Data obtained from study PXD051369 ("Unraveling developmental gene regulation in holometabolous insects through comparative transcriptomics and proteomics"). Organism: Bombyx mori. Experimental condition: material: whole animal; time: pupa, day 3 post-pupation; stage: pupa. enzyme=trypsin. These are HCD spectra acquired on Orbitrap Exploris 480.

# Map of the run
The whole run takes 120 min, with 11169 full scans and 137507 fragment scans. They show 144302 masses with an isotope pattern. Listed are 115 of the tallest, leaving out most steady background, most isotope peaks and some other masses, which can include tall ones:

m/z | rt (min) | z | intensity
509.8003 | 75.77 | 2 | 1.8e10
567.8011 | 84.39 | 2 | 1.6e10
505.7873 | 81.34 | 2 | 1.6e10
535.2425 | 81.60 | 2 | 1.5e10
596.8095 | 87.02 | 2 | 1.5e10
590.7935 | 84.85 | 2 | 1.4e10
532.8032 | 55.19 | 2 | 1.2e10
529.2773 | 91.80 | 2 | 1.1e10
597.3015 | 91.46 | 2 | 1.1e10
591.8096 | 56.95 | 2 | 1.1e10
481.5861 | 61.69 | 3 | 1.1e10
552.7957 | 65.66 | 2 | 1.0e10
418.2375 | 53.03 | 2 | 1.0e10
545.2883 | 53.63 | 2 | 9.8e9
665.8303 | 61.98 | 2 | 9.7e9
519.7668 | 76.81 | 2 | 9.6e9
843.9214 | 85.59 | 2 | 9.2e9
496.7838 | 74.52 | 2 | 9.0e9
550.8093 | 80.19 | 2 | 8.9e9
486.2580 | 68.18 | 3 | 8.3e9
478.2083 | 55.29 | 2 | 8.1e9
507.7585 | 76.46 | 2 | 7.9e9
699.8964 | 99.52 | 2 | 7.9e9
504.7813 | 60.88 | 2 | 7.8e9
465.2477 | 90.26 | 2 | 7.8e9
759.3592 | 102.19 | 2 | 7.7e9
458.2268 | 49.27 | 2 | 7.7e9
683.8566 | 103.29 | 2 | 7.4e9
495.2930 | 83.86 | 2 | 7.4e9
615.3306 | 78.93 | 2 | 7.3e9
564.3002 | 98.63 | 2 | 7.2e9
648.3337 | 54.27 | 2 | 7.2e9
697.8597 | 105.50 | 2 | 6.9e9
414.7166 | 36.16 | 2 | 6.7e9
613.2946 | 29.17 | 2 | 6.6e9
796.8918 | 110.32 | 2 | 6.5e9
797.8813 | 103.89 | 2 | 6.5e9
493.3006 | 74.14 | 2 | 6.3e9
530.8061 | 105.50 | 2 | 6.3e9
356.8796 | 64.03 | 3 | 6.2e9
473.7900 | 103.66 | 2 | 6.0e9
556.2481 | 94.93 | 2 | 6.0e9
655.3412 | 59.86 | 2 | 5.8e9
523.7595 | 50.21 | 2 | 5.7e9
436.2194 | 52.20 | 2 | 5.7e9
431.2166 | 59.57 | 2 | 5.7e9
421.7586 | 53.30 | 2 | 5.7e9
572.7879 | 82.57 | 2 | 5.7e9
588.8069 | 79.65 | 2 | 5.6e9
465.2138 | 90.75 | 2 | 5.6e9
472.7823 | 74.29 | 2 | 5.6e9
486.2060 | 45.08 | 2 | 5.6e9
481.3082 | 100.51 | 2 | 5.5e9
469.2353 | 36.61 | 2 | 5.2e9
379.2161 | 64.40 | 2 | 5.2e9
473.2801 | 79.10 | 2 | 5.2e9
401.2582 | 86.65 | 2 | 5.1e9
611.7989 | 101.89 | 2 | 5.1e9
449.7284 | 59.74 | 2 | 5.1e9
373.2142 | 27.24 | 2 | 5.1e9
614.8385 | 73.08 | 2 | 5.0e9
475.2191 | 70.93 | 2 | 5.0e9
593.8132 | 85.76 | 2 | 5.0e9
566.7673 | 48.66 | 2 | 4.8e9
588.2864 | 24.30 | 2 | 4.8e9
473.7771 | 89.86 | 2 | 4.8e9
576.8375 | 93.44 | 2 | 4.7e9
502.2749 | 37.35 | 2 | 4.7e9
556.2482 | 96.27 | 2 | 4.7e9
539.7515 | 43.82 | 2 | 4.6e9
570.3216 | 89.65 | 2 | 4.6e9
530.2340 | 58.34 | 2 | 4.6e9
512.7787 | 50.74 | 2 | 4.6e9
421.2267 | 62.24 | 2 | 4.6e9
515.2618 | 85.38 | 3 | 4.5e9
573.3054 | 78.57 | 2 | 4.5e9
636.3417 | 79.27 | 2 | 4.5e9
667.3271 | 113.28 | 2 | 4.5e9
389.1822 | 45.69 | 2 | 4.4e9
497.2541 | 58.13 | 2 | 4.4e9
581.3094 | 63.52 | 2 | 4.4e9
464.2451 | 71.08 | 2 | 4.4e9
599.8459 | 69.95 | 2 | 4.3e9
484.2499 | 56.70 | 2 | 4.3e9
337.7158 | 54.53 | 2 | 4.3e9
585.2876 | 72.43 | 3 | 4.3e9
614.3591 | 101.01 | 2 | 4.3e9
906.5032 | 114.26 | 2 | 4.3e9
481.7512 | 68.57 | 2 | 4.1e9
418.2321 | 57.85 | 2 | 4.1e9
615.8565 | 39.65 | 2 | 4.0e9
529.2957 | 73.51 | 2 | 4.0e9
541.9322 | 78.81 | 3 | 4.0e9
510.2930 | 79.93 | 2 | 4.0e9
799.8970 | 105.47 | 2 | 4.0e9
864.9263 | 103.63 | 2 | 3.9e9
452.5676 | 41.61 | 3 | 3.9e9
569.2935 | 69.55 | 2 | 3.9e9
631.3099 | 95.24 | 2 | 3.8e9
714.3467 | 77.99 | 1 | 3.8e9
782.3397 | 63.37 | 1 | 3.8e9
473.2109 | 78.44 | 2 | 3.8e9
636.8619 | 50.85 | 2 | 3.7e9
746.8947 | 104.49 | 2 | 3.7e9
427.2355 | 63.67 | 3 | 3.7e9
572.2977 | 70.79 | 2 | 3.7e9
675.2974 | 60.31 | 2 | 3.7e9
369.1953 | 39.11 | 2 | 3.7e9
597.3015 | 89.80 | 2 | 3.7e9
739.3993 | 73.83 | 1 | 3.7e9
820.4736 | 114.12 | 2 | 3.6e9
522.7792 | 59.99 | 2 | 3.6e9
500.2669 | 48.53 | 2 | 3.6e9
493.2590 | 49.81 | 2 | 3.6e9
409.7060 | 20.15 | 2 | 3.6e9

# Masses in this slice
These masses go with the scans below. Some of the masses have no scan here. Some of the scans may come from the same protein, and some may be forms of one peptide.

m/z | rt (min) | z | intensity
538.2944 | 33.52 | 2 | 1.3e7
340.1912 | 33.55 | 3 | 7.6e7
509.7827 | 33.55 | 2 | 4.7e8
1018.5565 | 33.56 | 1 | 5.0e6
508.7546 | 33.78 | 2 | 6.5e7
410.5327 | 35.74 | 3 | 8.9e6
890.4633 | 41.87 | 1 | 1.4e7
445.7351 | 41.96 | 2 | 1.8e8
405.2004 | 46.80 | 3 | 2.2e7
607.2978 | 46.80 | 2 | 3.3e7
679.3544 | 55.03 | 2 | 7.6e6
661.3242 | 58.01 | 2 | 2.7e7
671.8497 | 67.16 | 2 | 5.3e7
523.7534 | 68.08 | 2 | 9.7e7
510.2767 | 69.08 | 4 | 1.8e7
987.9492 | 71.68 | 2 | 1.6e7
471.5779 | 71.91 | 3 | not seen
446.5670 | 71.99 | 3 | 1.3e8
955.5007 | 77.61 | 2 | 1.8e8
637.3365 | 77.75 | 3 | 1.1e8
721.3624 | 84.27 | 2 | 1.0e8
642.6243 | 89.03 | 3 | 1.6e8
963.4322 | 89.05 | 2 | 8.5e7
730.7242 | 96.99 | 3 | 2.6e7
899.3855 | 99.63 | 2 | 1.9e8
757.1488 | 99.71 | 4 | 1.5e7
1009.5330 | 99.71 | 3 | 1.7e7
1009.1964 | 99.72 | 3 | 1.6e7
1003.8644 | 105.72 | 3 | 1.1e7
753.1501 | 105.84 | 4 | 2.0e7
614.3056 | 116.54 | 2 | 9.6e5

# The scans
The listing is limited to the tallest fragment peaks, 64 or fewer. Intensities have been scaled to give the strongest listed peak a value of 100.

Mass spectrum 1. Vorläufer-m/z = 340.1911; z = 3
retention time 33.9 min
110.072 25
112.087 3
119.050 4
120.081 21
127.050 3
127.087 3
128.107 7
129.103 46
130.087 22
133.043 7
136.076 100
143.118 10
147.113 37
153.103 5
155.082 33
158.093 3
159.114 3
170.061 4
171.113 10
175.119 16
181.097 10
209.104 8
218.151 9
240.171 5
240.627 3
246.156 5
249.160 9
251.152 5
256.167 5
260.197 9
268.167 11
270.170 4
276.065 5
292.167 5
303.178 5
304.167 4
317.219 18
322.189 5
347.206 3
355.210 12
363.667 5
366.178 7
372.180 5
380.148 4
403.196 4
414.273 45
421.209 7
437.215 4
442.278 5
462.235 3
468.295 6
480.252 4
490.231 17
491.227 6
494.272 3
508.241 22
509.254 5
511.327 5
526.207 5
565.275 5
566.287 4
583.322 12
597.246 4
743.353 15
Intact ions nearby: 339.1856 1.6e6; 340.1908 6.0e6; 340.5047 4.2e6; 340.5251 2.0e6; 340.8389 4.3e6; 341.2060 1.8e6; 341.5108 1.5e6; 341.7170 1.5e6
Best candidate: KYESPPGIK, very strong
Peak assignments:
127.087: internal PG-CO
129.103: y1-H2O
130.087: y1-NH3
136.076: imm. Y
143.118: internal GI-CO
147.113: y1
155.082: internal PG
159.114: y3++
171.113: internal GI
256.167: y5++
260.197: y2
268.167: internal PGI
292.167: b2
317.219: y3
380.148: internal YES
403.196: b3-H2O
414.273: y4
421.209: b3
490.231: b4-H2O
508.241: b4
511.327: y5
Probably co-isolated: LYC(cam)DIHAK, 3+, precursor 340.50. Ions: y2 218.151, y3 355.210, y4 468.295, y5 583.322, y6 743.353

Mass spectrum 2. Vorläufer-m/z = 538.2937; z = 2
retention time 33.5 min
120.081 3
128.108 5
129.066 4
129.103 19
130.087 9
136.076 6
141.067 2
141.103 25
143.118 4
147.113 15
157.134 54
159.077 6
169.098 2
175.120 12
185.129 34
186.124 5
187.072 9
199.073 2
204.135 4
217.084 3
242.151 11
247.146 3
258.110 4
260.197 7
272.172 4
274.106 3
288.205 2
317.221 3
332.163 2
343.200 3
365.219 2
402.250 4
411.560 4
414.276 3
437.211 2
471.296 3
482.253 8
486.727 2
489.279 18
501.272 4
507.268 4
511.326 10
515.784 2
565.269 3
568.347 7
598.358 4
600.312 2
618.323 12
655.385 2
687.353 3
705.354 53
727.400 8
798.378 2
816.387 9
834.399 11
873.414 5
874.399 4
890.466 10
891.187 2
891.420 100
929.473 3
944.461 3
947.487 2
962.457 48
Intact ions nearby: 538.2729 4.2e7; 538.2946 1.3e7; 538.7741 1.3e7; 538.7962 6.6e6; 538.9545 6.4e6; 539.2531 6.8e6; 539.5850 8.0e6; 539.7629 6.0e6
Against scan 1, this peptide measures about 57.02 Da heavier. The peaks in common include that scan's y1, y2, y3, y4 and y5. Shifted by that mass: scan 1's b4 to 565.269.
Best candidate: K(cam)YESPPGIK, moderate; (cam)-KYESPPGIK, very weak
The peaks do not settle the modification site.
Peak assignments, taking the likeliest candidate:
129.103: y1-H2O
130.087: y1-NH3
136.076: imm. Y
147.113: y1
260.197: y2
317.221: y3
332.163: b2-NH3
414.276: y4
511.326: y5
565.269: b4
598.358: y6
727.400: y7
798.378: b7-H2O
816.387: b7
890.466: y8
929.473: b8

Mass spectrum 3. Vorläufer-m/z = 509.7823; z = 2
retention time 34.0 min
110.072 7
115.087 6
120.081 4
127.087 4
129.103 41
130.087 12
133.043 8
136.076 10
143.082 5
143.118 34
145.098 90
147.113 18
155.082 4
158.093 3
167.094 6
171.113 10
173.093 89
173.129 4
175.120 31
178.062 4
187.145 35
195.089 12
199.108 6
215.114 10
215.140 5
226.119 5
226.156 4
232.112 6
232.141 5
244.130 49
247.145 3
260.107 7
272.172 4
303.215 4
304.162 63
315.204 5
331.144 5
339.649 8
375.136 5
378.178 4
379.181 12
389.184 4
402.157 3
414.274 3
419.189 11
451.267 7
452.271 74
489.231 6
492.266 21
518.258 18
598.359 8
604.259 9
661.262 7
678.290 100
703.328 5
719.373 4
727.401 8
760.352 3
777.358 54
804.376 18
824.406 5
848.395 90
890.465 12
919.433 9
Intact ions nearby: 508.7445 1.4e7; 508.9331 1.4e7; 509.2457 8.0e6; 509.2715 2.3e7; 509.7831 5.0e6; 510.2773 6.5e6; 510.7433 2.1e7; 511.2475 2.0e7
Best candidate: KYESPPGIK, strong
Peak assignments:
129.103: y1-H2O
130.087: y1-NH3
136.076: imm. Y
147.113: y1
414.274: y4
598.359: y6
727.401: y7
890.465: y8
Probably co-isolated: TAAVC(cam)VDER, 2+, precursor 510.74. Ions: b2 173.093, y1 175.120, b3 244.130, y2 304.162, y3 419.189, y4 518.258, y5 678.290, y6 777.358, y7 848.395, y8 919.433

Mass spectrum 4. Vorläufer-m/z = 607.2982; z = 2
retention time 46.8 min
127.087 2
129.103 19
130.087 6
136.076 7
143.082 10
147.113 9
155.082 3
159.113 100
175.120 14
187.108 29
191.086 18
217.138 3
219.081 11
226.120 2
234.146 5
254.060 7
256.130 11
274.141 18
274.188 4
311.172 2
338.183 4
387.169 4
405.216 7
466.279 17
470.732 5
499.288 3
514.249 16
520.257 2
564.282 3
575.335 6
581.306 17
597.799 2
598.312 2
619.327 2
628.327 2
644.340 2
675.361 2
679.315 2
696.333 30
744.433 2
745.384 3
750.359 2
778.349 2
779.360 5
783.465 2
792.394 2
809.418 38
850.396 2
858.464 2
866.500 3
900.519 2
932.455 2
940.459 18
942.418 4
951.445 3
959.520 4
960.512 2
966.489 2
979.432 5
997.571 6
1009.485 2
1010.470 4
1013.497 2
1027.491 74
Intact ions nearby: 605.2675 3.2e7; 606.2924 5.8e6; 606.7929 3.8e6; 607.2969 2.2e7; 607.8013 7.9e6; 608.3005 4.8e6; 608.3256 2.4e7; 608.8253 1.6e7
Best candidate: SVSMLDDKYR, very strong
Peak assignments:
136.076: imm. Y
159.113: a2
175.120: y1
187.108: b2
191.086: internal SM-CO
219.081: internal SM
256.130: b3-H2O
274.141: b3
338.183: y2
387.169: b4-H2O
405.216: y6++
466.279: y3
470.732: y7++
514.249: y8++
564.282: y4-NH3
581.306: y4
696.333: y5
792.394: y6-NH3
809.418: y6
940.459: y7
1009.485: y8-H2O
1010.470: y8-NH3
1027.491: y8

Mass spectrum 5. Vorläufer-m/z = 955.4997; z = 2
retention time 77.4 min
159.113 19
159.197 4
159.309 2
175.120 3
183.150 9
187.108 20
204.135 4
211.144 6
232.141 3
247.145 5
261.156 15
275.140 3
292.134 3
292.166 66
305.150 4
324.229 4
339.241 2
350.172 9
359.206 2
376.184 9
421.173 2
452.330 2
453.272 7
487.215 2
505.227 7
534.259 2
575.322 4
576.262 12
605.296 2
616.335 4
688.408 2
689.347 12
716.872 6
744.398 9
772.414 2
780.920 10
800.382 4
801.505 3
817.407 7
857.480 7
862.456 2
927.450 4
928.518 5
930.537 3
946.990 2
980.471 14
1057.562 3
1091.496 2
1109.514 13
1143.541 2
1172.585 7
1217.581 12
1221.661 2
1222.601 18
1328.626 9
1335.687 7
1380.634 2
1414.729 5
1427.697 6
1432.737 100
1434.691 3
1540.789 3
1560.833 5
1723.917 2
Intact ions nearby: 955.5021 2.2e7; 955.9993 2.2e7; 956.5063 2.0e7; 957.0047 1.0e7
Best candidate: SVYKPILEYQLAEDGGK, very strong
Peak assignments:
159.113: a2
183.150: internal PI-CO
187.108: b2
204.135: y2
211.144: internal PI
261.156: y3
292.166: internal YK
324.229: internal PIL
339.241: internal KPI
350.172: b3
376.184: y4
421.173: internal EYQ
453.272: internal PILE
487.215: y5-H2O
505.227: y5
534.259: internal LEYQ
575.322: b5
576.262: y6
616.335: internal PILEY
688.408: b6
689.347: y7
716.872: y13++
744.398: internal PILEYQ
772.414: y14-NH3++
780.920: y14++
800.382: y8-NH3
817.407: y8
862.456: y15++
930.537: b8
946.990: p-NH3++
980.471: y9
1091.496: y10-H2O
1109.514: y10
1221.661: b10
1222.601: y11
1335.687: y12
1414.729: y13-H2O
1432.737: y13
1560.833: y14

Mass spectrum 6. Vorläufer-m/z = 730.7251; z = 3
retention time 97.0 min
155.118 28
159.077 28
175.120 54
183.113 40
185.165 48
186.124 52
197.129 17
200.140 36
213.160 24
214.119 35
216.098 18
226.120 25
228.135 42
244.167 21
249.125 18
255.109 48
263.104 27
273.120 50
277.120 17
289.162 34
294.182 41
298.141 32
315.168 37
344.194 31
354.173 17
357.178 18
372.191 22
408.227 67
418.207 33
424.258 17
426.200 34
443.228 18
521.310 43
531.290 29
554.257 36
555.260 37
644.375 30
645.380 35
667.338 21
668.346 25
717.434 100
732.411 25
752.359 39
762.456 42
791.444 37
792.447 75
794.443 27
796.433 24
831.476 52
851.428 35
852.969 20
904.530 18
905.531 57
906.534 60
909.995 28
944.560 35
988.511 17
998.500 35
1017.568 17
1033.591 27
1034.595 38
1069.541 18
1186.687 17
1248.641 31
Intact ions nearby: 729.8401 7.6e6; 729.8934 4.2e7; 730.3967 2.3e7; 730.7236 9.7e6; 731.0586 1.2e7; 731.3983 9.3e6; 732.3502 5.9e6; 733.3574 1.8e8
Best candidate: GTNVNLEFENKLNPVINFK, very strong
Peak assignments:
159.077: b2
255.109: b3-H2O
273.120: b3
294.182: y2
315.168: internal TNV
344.194: a4
354.173: b4-H2O
357.178: internal NLE
372.191: b4
408.227: y3
424.258: internal LNPV
521.310: y4
717.434: y6
796.433: y13++
831.476: y7
852.969: y14++
909.995: y15++
944.560: y8
1186.687: y10

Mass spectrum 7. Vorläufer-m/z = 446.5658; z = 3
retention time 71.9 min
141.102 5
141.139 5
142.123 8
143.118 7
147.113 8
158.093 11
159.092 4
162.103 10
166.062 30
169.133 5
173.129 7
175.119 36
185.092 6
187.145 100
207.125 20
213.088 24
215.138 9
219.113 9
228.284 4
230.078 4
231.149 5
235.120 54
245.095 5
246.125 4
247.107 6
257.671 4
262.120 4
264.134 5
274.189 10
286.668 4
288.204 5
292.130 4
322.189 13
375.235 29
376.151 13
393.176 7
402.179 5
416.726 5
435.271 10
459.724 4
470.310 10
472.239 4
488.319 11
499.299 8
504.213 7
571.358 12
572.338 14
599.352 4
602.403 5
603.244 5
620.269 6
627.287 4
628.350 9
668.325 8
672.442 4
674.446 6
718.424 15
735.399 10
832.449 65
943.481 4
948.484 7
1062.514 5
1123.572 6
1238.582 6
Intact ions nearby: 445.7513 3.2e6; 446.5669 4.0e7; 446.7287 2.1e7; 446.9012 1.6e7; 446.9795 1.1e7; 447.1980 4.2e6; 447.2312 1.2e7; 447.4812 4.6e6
Best candidate: KFNDDFT(-h2o)LTVR, strong
Peak assignments:
158.093: y1-NH3
175.119: y1
274.189: y2
375.235: y3
470.310: y4-H2O
488.319: y4
571.358: y5
603.244: b5-NH3
620.269: b5
718.424: y6
948.484: y8
1062.514: y9

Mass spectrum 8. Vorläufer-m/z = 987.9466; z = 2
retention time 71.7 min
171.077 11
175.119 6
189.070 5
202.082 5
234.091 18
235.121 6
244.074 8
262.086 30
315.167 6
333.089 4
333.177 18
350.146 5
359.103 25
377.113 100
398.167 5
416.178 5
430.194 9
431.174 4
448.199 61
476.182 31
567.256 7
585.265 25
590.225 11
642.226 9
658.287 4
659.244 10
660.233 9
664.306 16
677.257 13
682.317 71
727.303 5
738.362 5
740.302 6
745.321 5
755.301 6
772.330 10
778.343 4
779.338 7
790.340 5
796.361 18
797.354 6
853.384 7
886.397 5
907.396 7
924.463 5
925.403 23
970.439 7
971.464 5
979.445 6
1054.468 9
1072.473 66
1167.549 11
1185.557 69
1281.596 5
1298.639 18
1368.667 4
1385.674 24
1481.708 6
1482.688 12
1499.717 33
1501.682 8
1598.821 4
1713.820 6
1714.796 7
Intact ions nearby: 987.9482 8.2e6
Best candidate: C(cam)TDVNSIIFENPHN(deam)GEK, very strong
Peak assignments:
202.082: internal NS
234.091: a2
235.121: internal PH
244.074: b2-H2O
262.086: b2
315.167: y3-H2O
333.177: y3
350.146: internal PHN(deam)
359.103: b3-H2O
377.113: b3
416.178: internal DVNS
430.194: y4-H2O
431.174: y4-NH3
476.182: b4
567.256: y5-H2O
585.265: y5
590.225: b5
659.244: b6-H2O
660.233: b6-NH3
664.306: y6-H2O
677.257: b6
682.317: y6
772.330: b7-H2O
778.343: y7-H2O
779.338: y7-NH3
790.340: b7
796.361: y7
886.397: b8-NH3
907.396: y8-H2O
925.403: y8
1054.468: y9-H2O
1072.473: y9
1167.549: y10-H2O
1185.557: y10
1298.639: y11
1385.674: y12
1481.708: y13-H2O
1482.688: y13-NH3
1499.717: y13
1713.820: y15

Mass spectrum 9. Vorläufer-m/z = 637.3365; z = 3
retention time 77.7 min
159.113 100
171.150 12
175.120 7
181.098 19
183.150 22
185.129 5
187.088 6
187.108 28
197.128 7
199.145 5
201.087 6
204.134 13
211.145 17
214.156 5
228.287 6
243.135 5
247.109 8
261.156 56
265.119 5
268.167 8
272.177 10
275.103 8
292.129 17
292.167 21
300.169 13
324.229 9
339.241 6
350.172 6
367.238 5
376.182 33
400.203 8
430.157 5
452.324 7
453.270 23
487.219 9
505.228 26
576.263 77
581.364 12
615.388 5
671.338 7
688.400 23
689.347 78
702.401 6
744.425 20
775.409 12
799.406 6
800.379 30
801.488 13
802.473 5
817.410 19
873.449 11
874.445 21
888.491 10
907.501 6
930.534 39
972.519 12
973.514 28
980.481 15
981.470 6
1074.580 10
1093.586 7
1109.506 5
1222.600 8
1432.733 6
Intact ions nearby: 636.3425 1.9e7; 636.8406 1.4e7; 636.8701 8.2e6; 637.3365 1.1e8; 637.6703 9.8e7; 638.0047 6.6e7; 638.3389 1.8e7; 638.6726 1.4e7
The same neutral mass as scan 5, at another charge and at about the same time. Shared peaks include scan 5's y5, y6, y7, y8, y9, y10, y11 and y13.
Best candidate: SVYKPILEYQLAEDGGK, very strong
Peak assignments:
159.113: a2
183.150: internal PI-CO
185.129: internal LA
187.108: b2
201.087: internal AE
204.134: y2
211.145: internal PI
243.135: internal LE
261.156: y3
292.129: internal YQ
292.167: internal YK
324.229: internal PIL
339.241: internal KPI
350.172: b3
376.182: y4
400.203: y8-H2O++
452.324: internal KPIL
453.270: internal PILE
487.219: y5-H2O
505.228: y5
576.263: y6
671.338: y7-H2O
688.400: b6
689.347: y7
799.406: y8-H2O
800.379: y8-NH3
801.488: b7
817.410: y8
873.449: b16-H2O++
930.534: b8
980.481: y9
1093.586: b9
1109.506: y10
1222.600: y11
1432.733: y13

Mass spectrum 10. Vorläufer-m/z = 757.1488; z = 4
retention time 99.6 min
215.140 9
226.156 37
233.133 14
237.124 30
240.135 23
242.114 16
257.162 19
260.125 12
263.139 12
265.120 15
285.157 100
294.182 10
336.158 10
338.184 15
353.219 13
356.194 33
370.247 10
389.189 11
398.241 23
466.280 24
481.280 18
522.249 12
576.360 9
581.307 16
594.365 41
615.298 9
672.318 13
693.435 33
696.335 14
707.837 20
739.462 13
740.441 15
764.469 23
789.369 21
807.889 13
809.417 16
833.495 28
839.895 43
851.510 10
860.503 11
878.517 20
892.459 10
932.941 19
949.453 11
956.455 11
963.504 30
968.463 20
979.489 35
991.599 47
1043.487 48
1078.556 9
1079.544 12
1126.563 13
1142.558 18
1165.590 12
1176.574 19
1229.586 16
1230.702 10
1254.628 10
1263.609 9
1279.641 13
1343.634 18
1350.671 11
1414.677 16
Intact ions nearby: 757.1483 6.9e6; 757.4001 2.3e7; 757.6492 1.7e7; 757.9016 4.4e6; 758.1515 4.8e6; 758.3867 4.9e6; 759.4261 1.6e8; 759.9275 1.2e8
Against scan 4, the neutral mass is about 1811.98 Da heavier. The peaks in common include scan 4's y2, y3, y4, y5 and y6.
Best candidate: GNLIPKPASLVASVTYANSVSM(ox)LDDKYR, very strong
Peak assignments:
226.156: internal PK
237.124: internal TY-CO
257.162: a3
265.120: internal TY
285.157: b3
336.158: internal TYA
338.184: y2
370.247: a4
398.241: b4
466.280: y3
481.280: internal PKPAS
522.249: y8++
581.307: y4
594.365: internal PKPASL
615.298: y10++
672.318: y11++
696.335: y5
707.837: y12++
789.369: y13++
807.889: y14-CH4SO++
809.417: y6
839.895: y14++
860.503: b9-H2O
878.517: b9
892.459: y7-CH4SO
932.941: y16++
956.455: y7
968.463: y17++
979.489: y8-CH4SO
991.599: b10
1043.487: y8
1078.556: y9-CH4SO
1142.558: y9
1165.590: y10-CH4SO
1229.586: y10
1279.641: y11-CH4SO
1343.634: y11
1350.671: y12-CH4SO
1414.677: y12

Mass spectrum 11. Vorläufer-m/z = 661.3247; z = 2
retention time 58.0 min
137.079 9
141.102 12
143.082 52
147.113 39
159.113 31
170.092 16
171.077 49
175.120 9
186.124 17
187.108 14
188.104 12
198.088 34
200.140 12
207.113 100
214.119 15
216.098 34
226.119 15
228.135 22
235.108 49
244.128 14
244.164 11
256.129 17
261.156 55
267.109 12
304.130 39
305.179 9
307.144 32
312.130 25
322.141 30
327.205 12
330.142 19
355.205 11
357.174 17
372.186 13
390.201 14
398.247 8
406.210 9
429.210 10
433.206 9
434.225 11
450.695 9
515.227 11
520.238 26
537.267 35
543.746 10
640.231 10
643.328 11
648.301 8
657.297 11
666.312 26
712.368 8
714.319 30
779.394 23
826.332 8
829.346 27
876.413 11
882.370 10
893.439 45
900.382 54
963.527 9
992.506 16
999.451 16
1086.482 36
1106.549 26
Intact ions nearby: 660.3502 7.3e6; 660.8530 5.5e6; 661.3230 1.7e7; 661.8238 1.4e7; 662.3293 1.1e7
Best candidate: (cam)-GTNVNLEFENK, moderate
Peak assignments:
147.113: y1
188.104: a2
198.088: b2-H2O
216.098: b2
244.128: y2-NH3
261.156: y2
312.130: b3-H2O
327.205: internal VNL
330.142: b3
372.186: y3-H2O
390.201: y3
429.210: b4
520.238: y4-NH3
537.267: y4
648.301: y5-H2O
666.312: y5
779.394: y6
876.413: y7-NH3
893.439: y7
992.506: y8
1106.549: y9

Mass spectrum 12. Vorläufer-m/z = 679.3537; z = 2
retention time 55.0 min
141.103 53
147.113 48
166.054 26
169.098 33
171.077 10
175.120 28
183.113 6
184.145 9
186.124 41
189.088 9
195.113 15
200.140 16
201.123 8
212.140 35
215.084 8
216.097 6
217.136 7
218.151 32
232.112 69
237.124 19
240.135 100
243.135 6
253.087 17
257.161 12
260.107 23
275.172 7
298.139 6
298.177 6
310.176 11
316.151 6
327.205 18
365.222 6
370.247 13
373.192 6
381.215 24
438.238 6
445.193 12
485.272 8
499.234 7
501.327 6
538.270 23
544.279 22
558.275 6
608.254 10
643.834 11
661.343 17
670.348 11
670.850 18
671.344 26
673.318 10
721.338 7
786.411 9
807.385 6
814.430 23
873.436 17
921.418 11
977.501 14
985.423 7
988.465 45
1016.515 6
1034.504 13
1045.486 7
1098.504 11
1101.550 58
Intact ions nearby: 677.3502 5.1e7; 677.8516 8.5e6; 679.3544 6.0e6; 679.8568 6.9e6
Best candidate: AK(cam)IDSLEYYAK, moderate; (cam)-AKIDSLEYYAK, very weak
The peaks do not settle the modification site.
Peak assignments, taking the likeliest candidate:
147.113: y1
200.140: y2-H2O
201.123: y2-NH3
218.151: y2
240.135: b2-NH3
243.135: internal LE
257.161: b2
298.139: internal IDS-H2O
316.151: internal IDS
370.247: b3
381.215: y3
445.193: internal DSLE
485.272: b4
544.279: y4
643.834: y10++
670.348: p-H2O++
670.850: p-NH3++
673.318: y5
786.411: y6
814.430: b7
873.436: y7
977.501: b8
988.465: y8
1101.550: y9

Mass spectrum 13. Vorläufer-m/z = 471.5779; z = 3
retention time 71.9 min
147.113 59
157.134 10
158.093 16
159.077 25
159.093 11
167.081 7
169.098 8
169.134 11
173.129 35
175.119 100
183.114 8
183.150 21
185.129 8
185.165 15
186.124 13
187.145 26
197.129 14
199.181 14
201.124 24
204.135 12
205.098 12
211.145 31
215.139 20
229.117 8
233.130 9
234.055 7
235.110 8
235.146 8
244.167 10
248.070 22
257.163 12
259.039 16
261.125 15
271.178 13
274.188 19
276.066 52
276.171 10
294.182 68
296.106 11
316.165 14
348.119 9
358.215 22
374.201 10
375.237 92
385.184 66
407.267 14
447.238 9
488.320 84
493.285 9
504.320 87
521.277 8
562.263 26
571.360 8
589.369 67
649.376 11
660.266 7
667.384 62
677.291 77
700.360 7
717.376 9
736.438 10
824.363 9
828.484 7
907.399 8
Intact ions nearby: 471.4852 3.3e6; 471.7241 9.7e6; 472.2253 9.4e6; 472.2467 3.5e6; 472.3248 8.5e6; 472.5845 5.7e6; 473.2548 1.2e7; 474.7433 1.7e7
Best candidate: K(cam)FNDDFTLTVR, weak; (cam)-KFNDDFTLTVR, very weak
The peaks do not settle the modification site.
Peak assignments, taking the likeliest candidate:
158.093: y1-NH3
175.119: y1
257.163: y2-NH3
274.188: y2
316.165: b2-NH3
375.237: y3
447.238: b3
488.320: y4
562.263: b4
571.360: y5-H2O
589.369: y5
660.266: b5-NH3
677.291: b5
736.438: y6
824.363: b6
907.399: b7-H2O

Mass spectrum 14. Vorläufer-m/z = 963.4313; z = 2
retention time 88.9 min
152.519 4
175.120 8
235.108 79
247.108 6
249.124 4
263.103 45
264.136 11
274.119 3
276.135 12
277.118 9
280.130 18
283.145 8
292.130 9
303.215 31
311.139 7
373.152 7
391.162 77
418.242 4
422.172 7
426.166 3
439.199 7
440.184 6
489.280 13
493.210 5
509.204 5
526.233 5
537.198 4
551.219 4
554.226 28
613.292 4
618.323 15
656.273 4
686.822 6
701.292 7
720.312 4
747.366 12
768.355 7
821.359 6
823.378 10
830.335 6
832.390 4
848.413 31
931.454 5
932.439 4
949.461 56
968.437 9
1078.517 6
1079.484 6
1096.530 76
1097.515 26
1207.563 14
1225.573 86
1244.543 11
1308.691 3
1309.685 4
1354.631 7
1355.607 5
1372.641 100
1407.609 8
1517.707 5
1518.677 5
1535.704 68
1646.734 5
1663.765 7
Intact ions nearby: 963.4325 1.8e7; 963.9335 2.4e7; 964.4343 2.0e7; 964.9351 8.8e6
Best candidate: DFQYFEFTTEEADRK, very strong
Peak assignments:
235.108: a2
249.124: internal FT
263.103: b2
264.136: internal QY-CO
276.135: internal FQ
277.118: internal FE
283.145: internal YF-CO
292.130: internal QY
303.215: y2
311.139: internal YF
373.152: b3-H2O
391.162: b3
418.242: y3
422.172: internal YFE-H2O
439.199: internal FQY
440.184: internal YFE
489.280: y4
526.233: a4
537.198: b4-NH3
554.226: b4
613.292: y10++
618.323: y5
686.822: y11++
701.292: b5
747.366: y6
768.355: y12++
823.378: y13-H2O++
830.335: b6
832.390: y13++
848.413: y7
931.454: y8-H2O
932.439: y8-NH3
949.461: y8
1078.517: y9-H2O
1096.530: y9
1207.563: y10-H2O
1225.573: y10
1354.631: y11-H2O
1355.607: y11-NH3
1372.641: y11
1517.707: y12-H2O
1518.677: y12-NH3
1535.704: y12
1646.734: y13-NH3
1663.765: y13

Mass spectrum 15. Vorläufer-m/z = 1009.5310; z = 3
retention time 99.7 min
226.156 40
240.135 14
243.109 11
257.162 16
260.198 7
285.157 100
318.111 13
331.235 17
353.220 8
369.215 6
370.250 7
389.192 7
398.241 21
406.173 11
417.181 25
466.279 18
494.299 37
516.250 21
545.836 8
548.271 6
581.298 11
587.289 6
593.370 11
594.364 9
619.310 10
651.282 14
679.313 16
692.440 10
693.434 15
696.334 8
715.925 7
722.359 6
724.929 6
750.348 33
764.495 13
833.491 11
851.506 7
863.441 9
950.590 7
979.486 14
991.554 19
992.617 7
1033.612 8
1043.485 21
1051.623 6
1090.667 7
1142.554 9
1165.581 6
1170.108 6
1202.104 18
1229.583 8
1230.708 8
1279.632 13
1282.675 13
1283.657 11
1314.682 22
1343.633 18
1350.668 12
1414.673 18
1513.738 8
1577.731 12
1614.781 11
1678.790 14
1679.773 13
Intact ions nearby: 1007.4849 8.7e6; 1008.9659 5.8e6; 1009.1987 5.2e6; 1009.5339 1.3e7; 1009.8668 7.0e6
Best candidate: GNLIPKPASLVASVTYANSVSM(ox)LDDKYR picked at isotope +1, very strong
Peak assignments:
226.156: internal PK
257.162: a3
285.157: b3
369.215: internal PASL
398.241: b4
466.279: y3
545.836: b11++
594.364: internal PKPASL
679.313: y5-NH3
696.334: y5
715.925: b15-H2O++
724.929: b15++
979.486: y8-CH4SO
1043.485: y8
1090.667: b11
1142.554: y9
1165.581: y10-CH4SO
1170.108: y22-CH4SO++
1202.104: y22++
1229.583: y10
1279.632: y11-CH4SO
1282.675: y24-CH4SO++
1314.682: y24++
1343.633: y11
1350.668: y12-CH4SO
1414.673: y12
1513.738: y13-CH4SO
1577.731: y13
1614.781: y14-CH4SO
1678.790: y14

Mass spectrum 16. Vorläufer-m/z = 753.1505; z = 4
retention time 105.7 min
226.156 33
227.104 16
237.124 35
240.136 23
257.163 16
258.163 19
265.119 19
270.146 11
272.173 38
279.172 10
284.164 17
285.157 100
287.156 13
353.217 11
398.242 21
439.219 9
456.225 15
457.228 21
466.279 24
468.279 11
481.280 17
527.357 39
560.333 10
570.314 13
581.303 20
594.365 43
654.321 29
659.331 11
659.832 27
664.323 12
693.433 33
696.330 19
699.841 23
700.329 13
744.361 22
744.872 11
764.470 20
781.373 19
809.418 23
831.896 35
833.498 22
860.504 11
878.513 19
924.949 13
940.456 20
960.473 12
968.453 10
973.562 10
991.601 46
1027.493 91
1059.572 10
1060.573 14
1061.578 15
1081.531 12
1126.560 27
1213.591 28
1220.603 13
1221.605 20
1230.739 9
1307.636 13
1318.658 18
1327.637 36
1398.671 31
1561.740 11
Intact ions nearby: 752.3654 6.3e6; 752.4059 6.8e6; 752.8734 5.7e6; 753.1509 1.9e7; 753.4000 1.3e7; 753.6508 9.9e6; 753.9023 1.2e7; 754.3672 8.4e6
Relative to scan 10, the neutral mass is about 15.99 Da lighter. Recurring here: scan 10's b3, b4, b9, b10, y3, y4, y5 and y6. Shifted by that mass: that scan's y7 to 940.456, y8 to 1027.493, y9 to 1126.560, y10 to 1213.591, y11 to 1327.637.
Best candidate: GNLIPKPASLVASVTYANSVSMLDDKYR, very strong
Peak assignments:
226.156: internal PK
237.124: internal TY-CO
257.163: a3
265.119: internal TY
285.157: b3
398.242: b4
466.279: y3
481.280: internal PKPAS
581.303: y4
594.365: internal PKPASL
664.323: y11++
696.330: y5
699.841: y12++
781.373: y13++
809.418: y6
831.896: y14++
860.504: b9-H2O
878.513: b9
924.949: y16++
940.456: y7
960.473: y17++
991.601: b10
1027.493: y8
1126.560: y9
1213.591: y10
1327.637: y11
1398.671: y12
1561.740: y13

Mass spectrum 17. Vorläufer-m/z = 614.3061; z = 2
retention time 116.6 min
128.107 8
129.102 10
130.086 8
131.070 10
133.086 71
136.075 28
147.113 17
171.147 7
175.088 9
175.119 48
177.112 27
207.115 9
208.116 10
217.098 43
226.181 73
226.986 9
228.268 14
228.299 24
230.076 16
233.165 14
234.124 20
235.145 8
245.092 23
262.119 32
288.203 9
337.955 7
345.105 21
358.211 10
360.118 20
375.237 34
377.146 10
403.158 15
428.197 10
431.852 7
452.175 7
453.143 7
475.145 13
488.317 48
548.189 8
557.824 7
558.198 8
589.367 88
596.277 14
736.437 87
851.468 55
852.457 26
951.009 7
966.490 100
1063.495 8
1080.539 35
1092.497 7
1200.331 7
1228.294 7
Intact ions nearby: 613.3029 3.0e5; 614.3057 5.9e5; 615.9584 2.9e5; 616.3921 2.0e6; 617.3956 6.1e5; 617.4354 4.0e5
Against scan 7, this peptide measures about 110.08 Da lighter. Shared peaks include that scan's y1, y3 and y4.
Best candidate: FNDDFTLTVR, very strong
Peak assignments:
175.119: y1
230.076: internal ND
234.124: a2
245.092: b2-NH3
262.119: b2
345.105: internal NDD
358.211: y3-NH3
360.118: b3-NH3
375.237: y3
377.146: b3
475.145: b4-NH3
488.317: y4
589.367: y5
736.437: y6
851.468: y7
966.490: y8
1063.495: y9-NH3
1080.539: y9

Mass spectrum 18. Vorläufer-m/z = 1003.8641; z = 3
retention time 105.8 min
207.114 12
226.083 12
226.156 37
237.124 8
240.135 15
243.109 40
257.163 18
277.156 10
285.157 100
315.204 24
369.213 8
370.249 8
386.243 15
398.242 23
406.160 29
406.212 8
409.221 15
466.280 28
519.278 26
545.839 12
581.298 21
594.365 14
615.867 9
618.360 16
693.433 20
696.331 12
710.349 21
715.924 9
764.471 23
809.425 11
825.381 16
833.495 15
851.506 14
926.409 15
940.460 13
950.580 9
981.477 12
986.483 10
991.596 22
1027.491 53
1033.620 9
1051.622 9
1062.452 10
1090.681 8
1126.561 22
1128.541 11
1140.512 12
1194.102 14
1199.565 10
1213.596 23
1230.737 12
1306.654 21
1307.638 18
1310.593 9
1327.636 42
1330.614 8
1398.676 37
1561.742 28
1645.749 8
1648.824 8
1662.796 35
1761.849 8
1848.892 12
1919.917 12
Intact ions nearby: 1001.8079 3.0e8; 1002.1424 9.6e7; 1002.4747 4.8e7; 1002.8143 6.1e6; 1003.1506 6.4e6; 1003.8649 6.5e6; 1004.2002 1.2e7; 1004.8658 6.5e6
Same neutral mass as scan 16, at another charge and at about the same time. Recurring here: that scan's y6, y7, y8, y9, y10, y11, y12 and y13.
Best candidate: GNLIPKPASLVASVTYANSVSMLDDKYR, very strong
Peak assignments:
226.156: internal PK
257.163: a3
285.157: b3
369.213: internal PASL
370.249: a4
398.242: b4
466.280: y3
545.839: b11++
581.298: y4
594.365: internal PKPASL
615.867: b13-H2O++
696.331: y5
715.924: b15-H2O++
809.425: y6
940.460: y7
991.596: b10
1027.491: y8
1090.681: b11
1126.561: y9
1194.102: y22++
1213.596: y10
1230.737: b13-H2O
1310.593: y11-NH3
1327.636: y11
1398.676: y12
1561.742: y13
1645.749: y14-NH3
1662.796: y14
1761.849: y15
1848.892: y16
1919.917: y17

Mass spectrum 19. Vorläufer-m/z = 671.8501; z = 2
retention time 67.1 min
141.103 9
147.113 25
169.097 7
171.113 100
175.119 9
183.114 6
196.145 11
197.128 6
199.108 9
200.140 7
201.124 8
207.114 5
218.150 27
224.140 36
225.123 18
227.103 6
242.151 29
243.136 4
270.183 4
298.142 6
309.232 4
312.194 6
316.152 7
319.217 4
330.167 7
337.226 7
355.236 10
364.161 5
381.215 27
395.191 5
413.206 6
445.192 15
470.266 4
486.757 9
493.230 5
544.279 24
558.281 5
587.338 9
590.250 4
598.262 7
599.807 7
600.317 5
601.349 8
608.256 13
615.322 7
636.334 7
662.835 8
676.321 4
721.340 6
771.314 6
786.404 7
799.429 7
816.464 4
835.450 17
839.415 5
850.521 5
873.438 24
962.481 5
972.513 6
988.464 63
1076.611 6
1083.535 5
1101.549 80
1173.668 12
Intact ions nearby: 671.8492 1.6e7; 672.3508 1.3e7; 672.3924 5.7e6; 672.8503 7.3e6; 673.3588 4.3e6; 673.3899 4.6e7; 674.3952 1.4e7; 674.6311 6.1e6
Best candidate: (ac)-AKIDSLEYYAK, strong
Peak assignments:
147.113: y1
200.140: y2-H2O
201.124: y2-NH3
218.150: y2
224.140: b2-H2O
225.123: b2-NH3
242.151: b2
243.136: internal LE
298.142: internal IDS-H2O
316.152: internal IDS
330.167: internal SLE
337.226: b3-H2O
355.236: b3
381.215: y3
445.192: internal DSLE
470.266: b4
493.230: internal SLEY
544.279: y4
615.322: y10++
786.404: y6
799.429: b7
873.438: y7
962.481: b8
988.464: y8
1083.535: y9-H2O
1101.549: y9

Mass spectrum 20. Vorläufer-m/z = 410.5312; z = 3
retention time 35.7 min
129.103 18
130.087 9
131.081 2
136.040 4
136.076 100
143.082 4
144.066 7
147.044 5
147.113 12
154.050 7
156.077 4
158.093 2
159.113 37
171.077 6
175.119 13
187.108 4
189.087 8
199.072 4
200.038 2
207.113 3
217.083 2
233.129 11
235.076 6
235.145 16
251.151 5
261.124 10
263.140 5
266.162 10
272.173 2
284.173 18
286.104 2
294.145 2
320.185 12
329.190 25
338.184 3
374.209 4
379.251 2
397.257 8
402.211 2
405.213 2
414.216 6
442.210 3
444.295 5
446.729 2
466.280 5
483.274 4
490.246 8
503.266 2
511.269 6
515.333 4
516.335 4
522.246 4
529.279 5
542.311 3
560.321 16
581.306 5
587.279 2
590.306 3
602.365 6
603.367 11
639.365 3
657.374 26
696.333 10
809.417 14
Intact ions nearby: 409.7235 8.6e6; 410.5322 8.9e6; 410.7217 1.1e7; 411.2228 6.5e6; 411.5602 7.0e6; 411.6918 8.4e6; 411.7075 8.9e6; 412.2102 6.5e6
Against scan 4, the neutral mass is about 15.99 Da heavier. The peaks in common include scan 4's b2, y1, y2, y3, y4, y5, y6 and y6++. Moved by the same mass, divided by the ion's charge: that scan's y8++ to 522.246.
Best candidate: SVSM(ox)LDDKYR, strong
Peak assignments:
136.076: imm. Y
158.093: y1-NH3
159.113: a2
175.119: y1
187.108: b2
338.184: y2
405.213: y6++
466.280: y3
490.246: y8-CH4SO++
522.246: y8++
581.306: y4
696.333: y5
809.417: y6

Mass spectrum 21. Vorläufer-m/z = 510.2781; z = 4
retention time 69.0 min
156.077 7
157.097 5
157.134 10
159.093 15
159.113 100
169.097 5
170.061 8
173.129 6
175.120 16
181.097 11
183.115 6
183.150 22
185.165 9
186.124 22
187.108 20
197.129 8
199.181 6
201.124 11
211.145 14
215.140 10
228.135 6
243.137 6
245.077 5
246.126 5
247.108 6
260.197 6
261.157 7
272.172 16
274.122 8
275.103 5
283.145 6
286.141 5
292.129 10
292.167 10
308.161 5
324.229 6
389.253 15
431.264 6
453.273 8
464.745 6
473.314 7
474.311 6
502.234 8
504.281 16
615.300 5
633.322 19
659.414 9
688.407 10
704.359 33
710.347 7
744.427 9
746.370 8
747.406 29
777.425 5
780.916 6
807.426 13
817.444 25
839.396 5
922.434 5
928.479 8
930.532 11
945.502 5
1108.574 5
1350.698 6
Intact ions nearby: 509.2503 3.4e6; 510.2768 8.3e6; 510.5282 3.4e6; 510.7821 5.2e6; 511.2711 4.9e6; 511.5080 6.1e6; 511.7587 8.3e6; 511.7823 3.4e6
Relative to scan 9, the neutral mass is about 128.10 Da heavier. Recurring here: scan 9's b2, b6 and b8. Moved by the same mass: scan 9's y3 to 389.253 (y4 here), y4 to 504.281 (y5 here), y5 to 633.322 (y6 here), y6 to 704.359 (y7 here), y7 to 817.444 (y8 here).
Best candidate: SVYKPILEYQLAEDGGKK, very strong
Peak assignments:
159.113: a2
169.097: b2-H2O
183.150: internal PI-CO
186.124: internal GK
187.108: b2
211.145: internal PI
215.140: internal LE-CO
243.137: internal LE
245.077: internal ED
292.129: internal YQ
292.167: internal YK
308.161: y6-H2O++
324.229: internal PIL
389.253: y4
453.273: internal PILE
464.745: y9-NH3++
504.281: y5
633.322: y6
688.407: b6
704.359: y7
780.916: y14++
817.444: y8
928.479: y9-NH3
930.532: b8
945.502: y9
1108.574: y10
1350.698: y12

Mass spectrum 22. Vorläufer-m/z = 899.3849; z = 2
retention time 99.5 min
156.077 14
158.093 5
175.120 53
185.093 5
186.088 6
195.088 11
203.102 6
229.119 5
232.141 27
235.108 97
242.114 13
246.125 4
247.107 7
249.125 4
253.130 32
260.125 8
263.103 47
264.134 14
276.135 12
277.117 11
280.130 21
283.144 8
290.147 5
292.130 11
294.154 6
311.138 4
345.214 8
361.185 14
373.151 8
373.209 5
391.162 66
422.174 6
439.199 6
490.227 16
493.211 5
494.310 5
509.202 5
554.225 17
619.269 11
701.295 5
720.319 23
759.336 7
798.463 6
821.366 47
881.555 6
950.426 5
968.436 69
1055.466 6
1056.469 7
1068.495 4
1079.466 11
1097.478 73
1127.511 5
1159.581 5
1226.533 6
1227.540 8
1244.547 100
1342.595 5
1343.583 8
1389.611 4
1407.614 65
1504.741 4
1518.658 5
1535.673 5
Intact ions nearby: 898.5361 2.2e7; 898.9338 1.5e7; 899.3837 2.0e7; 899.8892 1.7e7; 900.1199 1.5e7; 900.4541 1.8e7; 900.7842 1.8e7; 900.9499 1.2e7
Against scan 14, the neutral mass is about 128.09 Da lighter. The peaks in common include scan 14's b2, b3, b4 and b5. Shifted by that mass: scan 14's y2 to 175.120 (y1 here), y3 to 290.147 (y2 here), y4 to 361.185 (y3 here), y5 to 490.227 (y4 here), y6 to 619.269 (y5 here).
Best candidate: DFQYFEFTTEEADR, very strong
Peak assignments:
158.093: y1-NH3
175.120: y1
185.093: internal TT-H2O
203.102: internal TT
235.108: a2
249.125: internal FT
263.103: b2
264.134: internal QY-CO
276.135: internal FQ
277.117: internal FE
283.144: internal YF-CO
290.147: y2
292.130: internal QY
311.138: internal YF
361.185: y3
373.151: b3-H2O
391.162: b3
439.199: internal FQY
490.227: y4
554.225: b4
619.269: y5
701.295: b5
720.319: y6
759.336: y12-H2O++
821.366: y7
950.426: y8-H2O
968.436: y8
1079.466: y9-H2O
1097.478: y9
1226.533: y10-H2O
1227.540: y10-H2O M+1
1244.547: y10
1389.611: y11-H2O
1407.614: y11
1535.673: y12

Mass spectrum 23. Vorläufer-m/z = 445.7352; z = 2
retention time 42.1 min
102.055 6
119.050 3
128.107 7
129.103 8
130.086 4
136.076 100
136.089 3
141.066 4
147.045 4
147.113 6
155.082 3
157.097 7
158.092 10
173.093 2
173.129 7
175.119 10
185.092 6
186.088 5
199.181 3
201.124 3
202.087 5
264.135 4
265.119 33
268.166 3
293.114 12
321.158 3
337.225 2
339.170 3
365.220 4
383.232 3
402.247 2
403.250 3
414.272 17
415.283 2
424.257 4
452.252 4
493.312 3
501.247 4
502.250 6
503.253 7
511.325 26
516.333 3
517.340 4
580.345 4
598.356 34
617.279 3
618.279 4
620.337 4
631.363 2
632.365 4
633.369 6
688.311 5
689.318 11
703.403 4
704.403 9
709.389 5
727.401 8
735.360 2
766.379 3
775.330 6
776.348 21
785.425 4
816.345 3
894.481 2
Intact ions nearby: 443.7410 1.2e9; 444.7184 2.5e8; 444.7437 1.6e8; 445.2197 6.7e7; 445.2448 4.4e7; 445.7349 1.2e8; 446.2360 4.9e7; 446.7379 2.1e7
Against scan 3, this peptide measures about 128.09 Da lighter. Shared peaks include scan 3's y1, y4, y6 and y7.
Best candidate: YESPPGIK, very strong
Peak assignments:
102.055: imm. E
129.103: y1-H2O
130.086: y1-NH3
136.076: imm. Y
147.113: y1
155.082: internal PG
157.097: internal SP-CO
185.092: internal SP
265.119: a2
268.166: internal PGI
293.114: b2
339.170: internal SPPG
365.220: internal PPGI
414.272: y4
511.325: y5
580.345: y6-H2O
598.356: y6
709.389: y7-H2O
727.401: y7

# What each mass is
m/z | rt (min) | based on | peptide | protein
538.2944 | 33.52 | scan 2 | K(cam)YESPPGIK (site uncertain) | a variant or close relative of Apolipophorins (A0A8R2AHC4)
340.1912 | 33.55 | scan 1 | KYESPPGIK | a variant or close relative of Apolipophorins (A0A8R2AHC4)
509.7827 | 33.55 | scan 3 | KYESPPGIK | a variant or close relative of Apolipophorins (A0A8R2AHC4)
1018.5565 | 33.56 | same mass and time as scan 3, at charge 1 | KYESPPGIK | a variant or close relative of Apolipophorins (A0A8R2AHC4)
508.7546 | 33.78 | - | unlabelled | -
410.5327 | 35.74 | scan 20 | SVSM(ox)LDDKYR | a variant or close relative of Apolipophorins (A0A8R2AHC4)
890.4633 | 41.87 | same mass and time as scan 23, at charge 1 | YESPPGIK | a variant or close relative of Apolipophorins (A0A8R2AHC4)
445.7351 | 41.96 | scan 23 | YESPPGIK | a variant or close relative of Apolipophorins (A0A8R2AHC4)
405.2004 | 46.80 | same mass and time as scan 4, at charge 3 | SVSMLDDKYR | a variant or close relative of Apolipophorins (A0A8R2AHC4)
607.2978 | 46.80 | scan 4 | SVSMLDDKYR | a variant or close relative of Apolipophorins (A0A8R2AHC4)
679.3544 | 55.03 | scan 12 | AK(cam)IDSLEYYAK (uncertain) | a variant or close relative of Apolipophorins (A0A8R2AHC4), if the peptide is right
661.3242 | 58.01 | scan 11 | (cam)-GTNVNLEFENK (uncertain) | a variant or close relative of Apolipophorins (A0A8R2AHC4), if the peptide is right
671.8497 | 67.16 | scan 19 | (ac)-AKIDSLEYYAK | a variant or close relative of Apolipophorins (A0A8R2AHC4)
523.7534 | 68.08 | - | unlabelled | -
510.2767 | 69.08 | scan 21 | SVYKPILEYQLAEDGGKK | a variant or close relative of Apolipophorins (A0A8R2AHC4)
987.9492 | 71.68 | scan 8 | C(cam)TDVNSIIFENPHN(deam)GEK | a variant or close relative of Apolipophorins (A0A8R2AHC4)
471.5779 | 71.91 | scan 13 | K(cam)FNDDFTLTVR (only a guess) | a variant or close relative of Apolipophorins (A0A8R2AHC4), if the peptide is right
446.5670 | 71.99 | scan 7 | KFNDDFT(-h2o)LTVR | a variant or close relative of Apolipophorins (A0A8R2AHC4)
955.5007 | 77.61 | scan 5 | SVYKPILEYQLAEDGGK | a variant or close relative of Apolipophorins (A0A8R2AHC4)
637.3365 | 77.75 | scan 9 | SVYKPILEYQLAEDGGK | a variant or close relative of Apolipophorins (A0A8R2AHC4)
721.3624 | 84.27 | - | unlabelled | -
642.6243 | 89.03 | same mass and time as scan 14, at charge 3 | DFQYFEFTTEEADRK | a variant or close relative of Apolipophorins (A0A8R2AHC4)
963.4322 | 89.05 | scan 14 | DFQYFEFTTEEADRK | a variant or close relative of Apolipophorins (A0A8R2AHC4)
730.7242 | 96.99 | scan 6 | GTNVNLEFENKLNPVINFK | a variant or close relative of Apolipophorins (A0A8R2AHC4)
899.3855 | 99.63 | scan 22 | DFQYFEFTTEEADR | a variant or close relative of Apolipophorins (A0A8R2AHC4)
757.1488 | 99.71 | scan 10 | GNLIPKPASLVASVTYANSVSM(ox)LDDKYR | a variant or close relative of Apolipophorins (A0A8R2AHC4)
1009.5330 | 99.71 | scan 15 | GNLIPKPASLVASVTYANSVSM(ox)LDDKYR picked at isotope +1 | a variant or close relative of Apolipophorins (A0A8R2AHC4)
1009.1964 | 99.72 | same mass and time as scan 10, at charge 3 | GNLIPKPASLVASVTYANSVSM(ox)LDDKYR | a variant or close relative of Apolipophorins (A0A8R2AHC4)
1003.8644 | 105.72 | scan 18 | GNLIPKPASLVASVTYANSVSMLDDKYR | a variant or close relative of Apolipophorins (A0A8R2AHC4)
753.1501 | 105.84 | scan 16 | GNLIPKPASLVASVTYANSVSMLDDKYR | a variant or close relative of Apolipophorins (A0A8R2AHC4)
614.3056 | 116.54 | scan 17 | FNDDFTLTVR | a variant or close relative of Apolipophorins (A0A8R2AHC4)

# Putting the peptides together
- Scans 1, 2, 3, 4, 5, 6, 7, 8, 9, 10, 14, 15, 16, 17, 18, 19, 20, 21, 22 and 23: 13 peptides of Apolipophorins (A0A8R2AHC4) or of its close relatives. Scans 11, 12 and 13 may belong here too.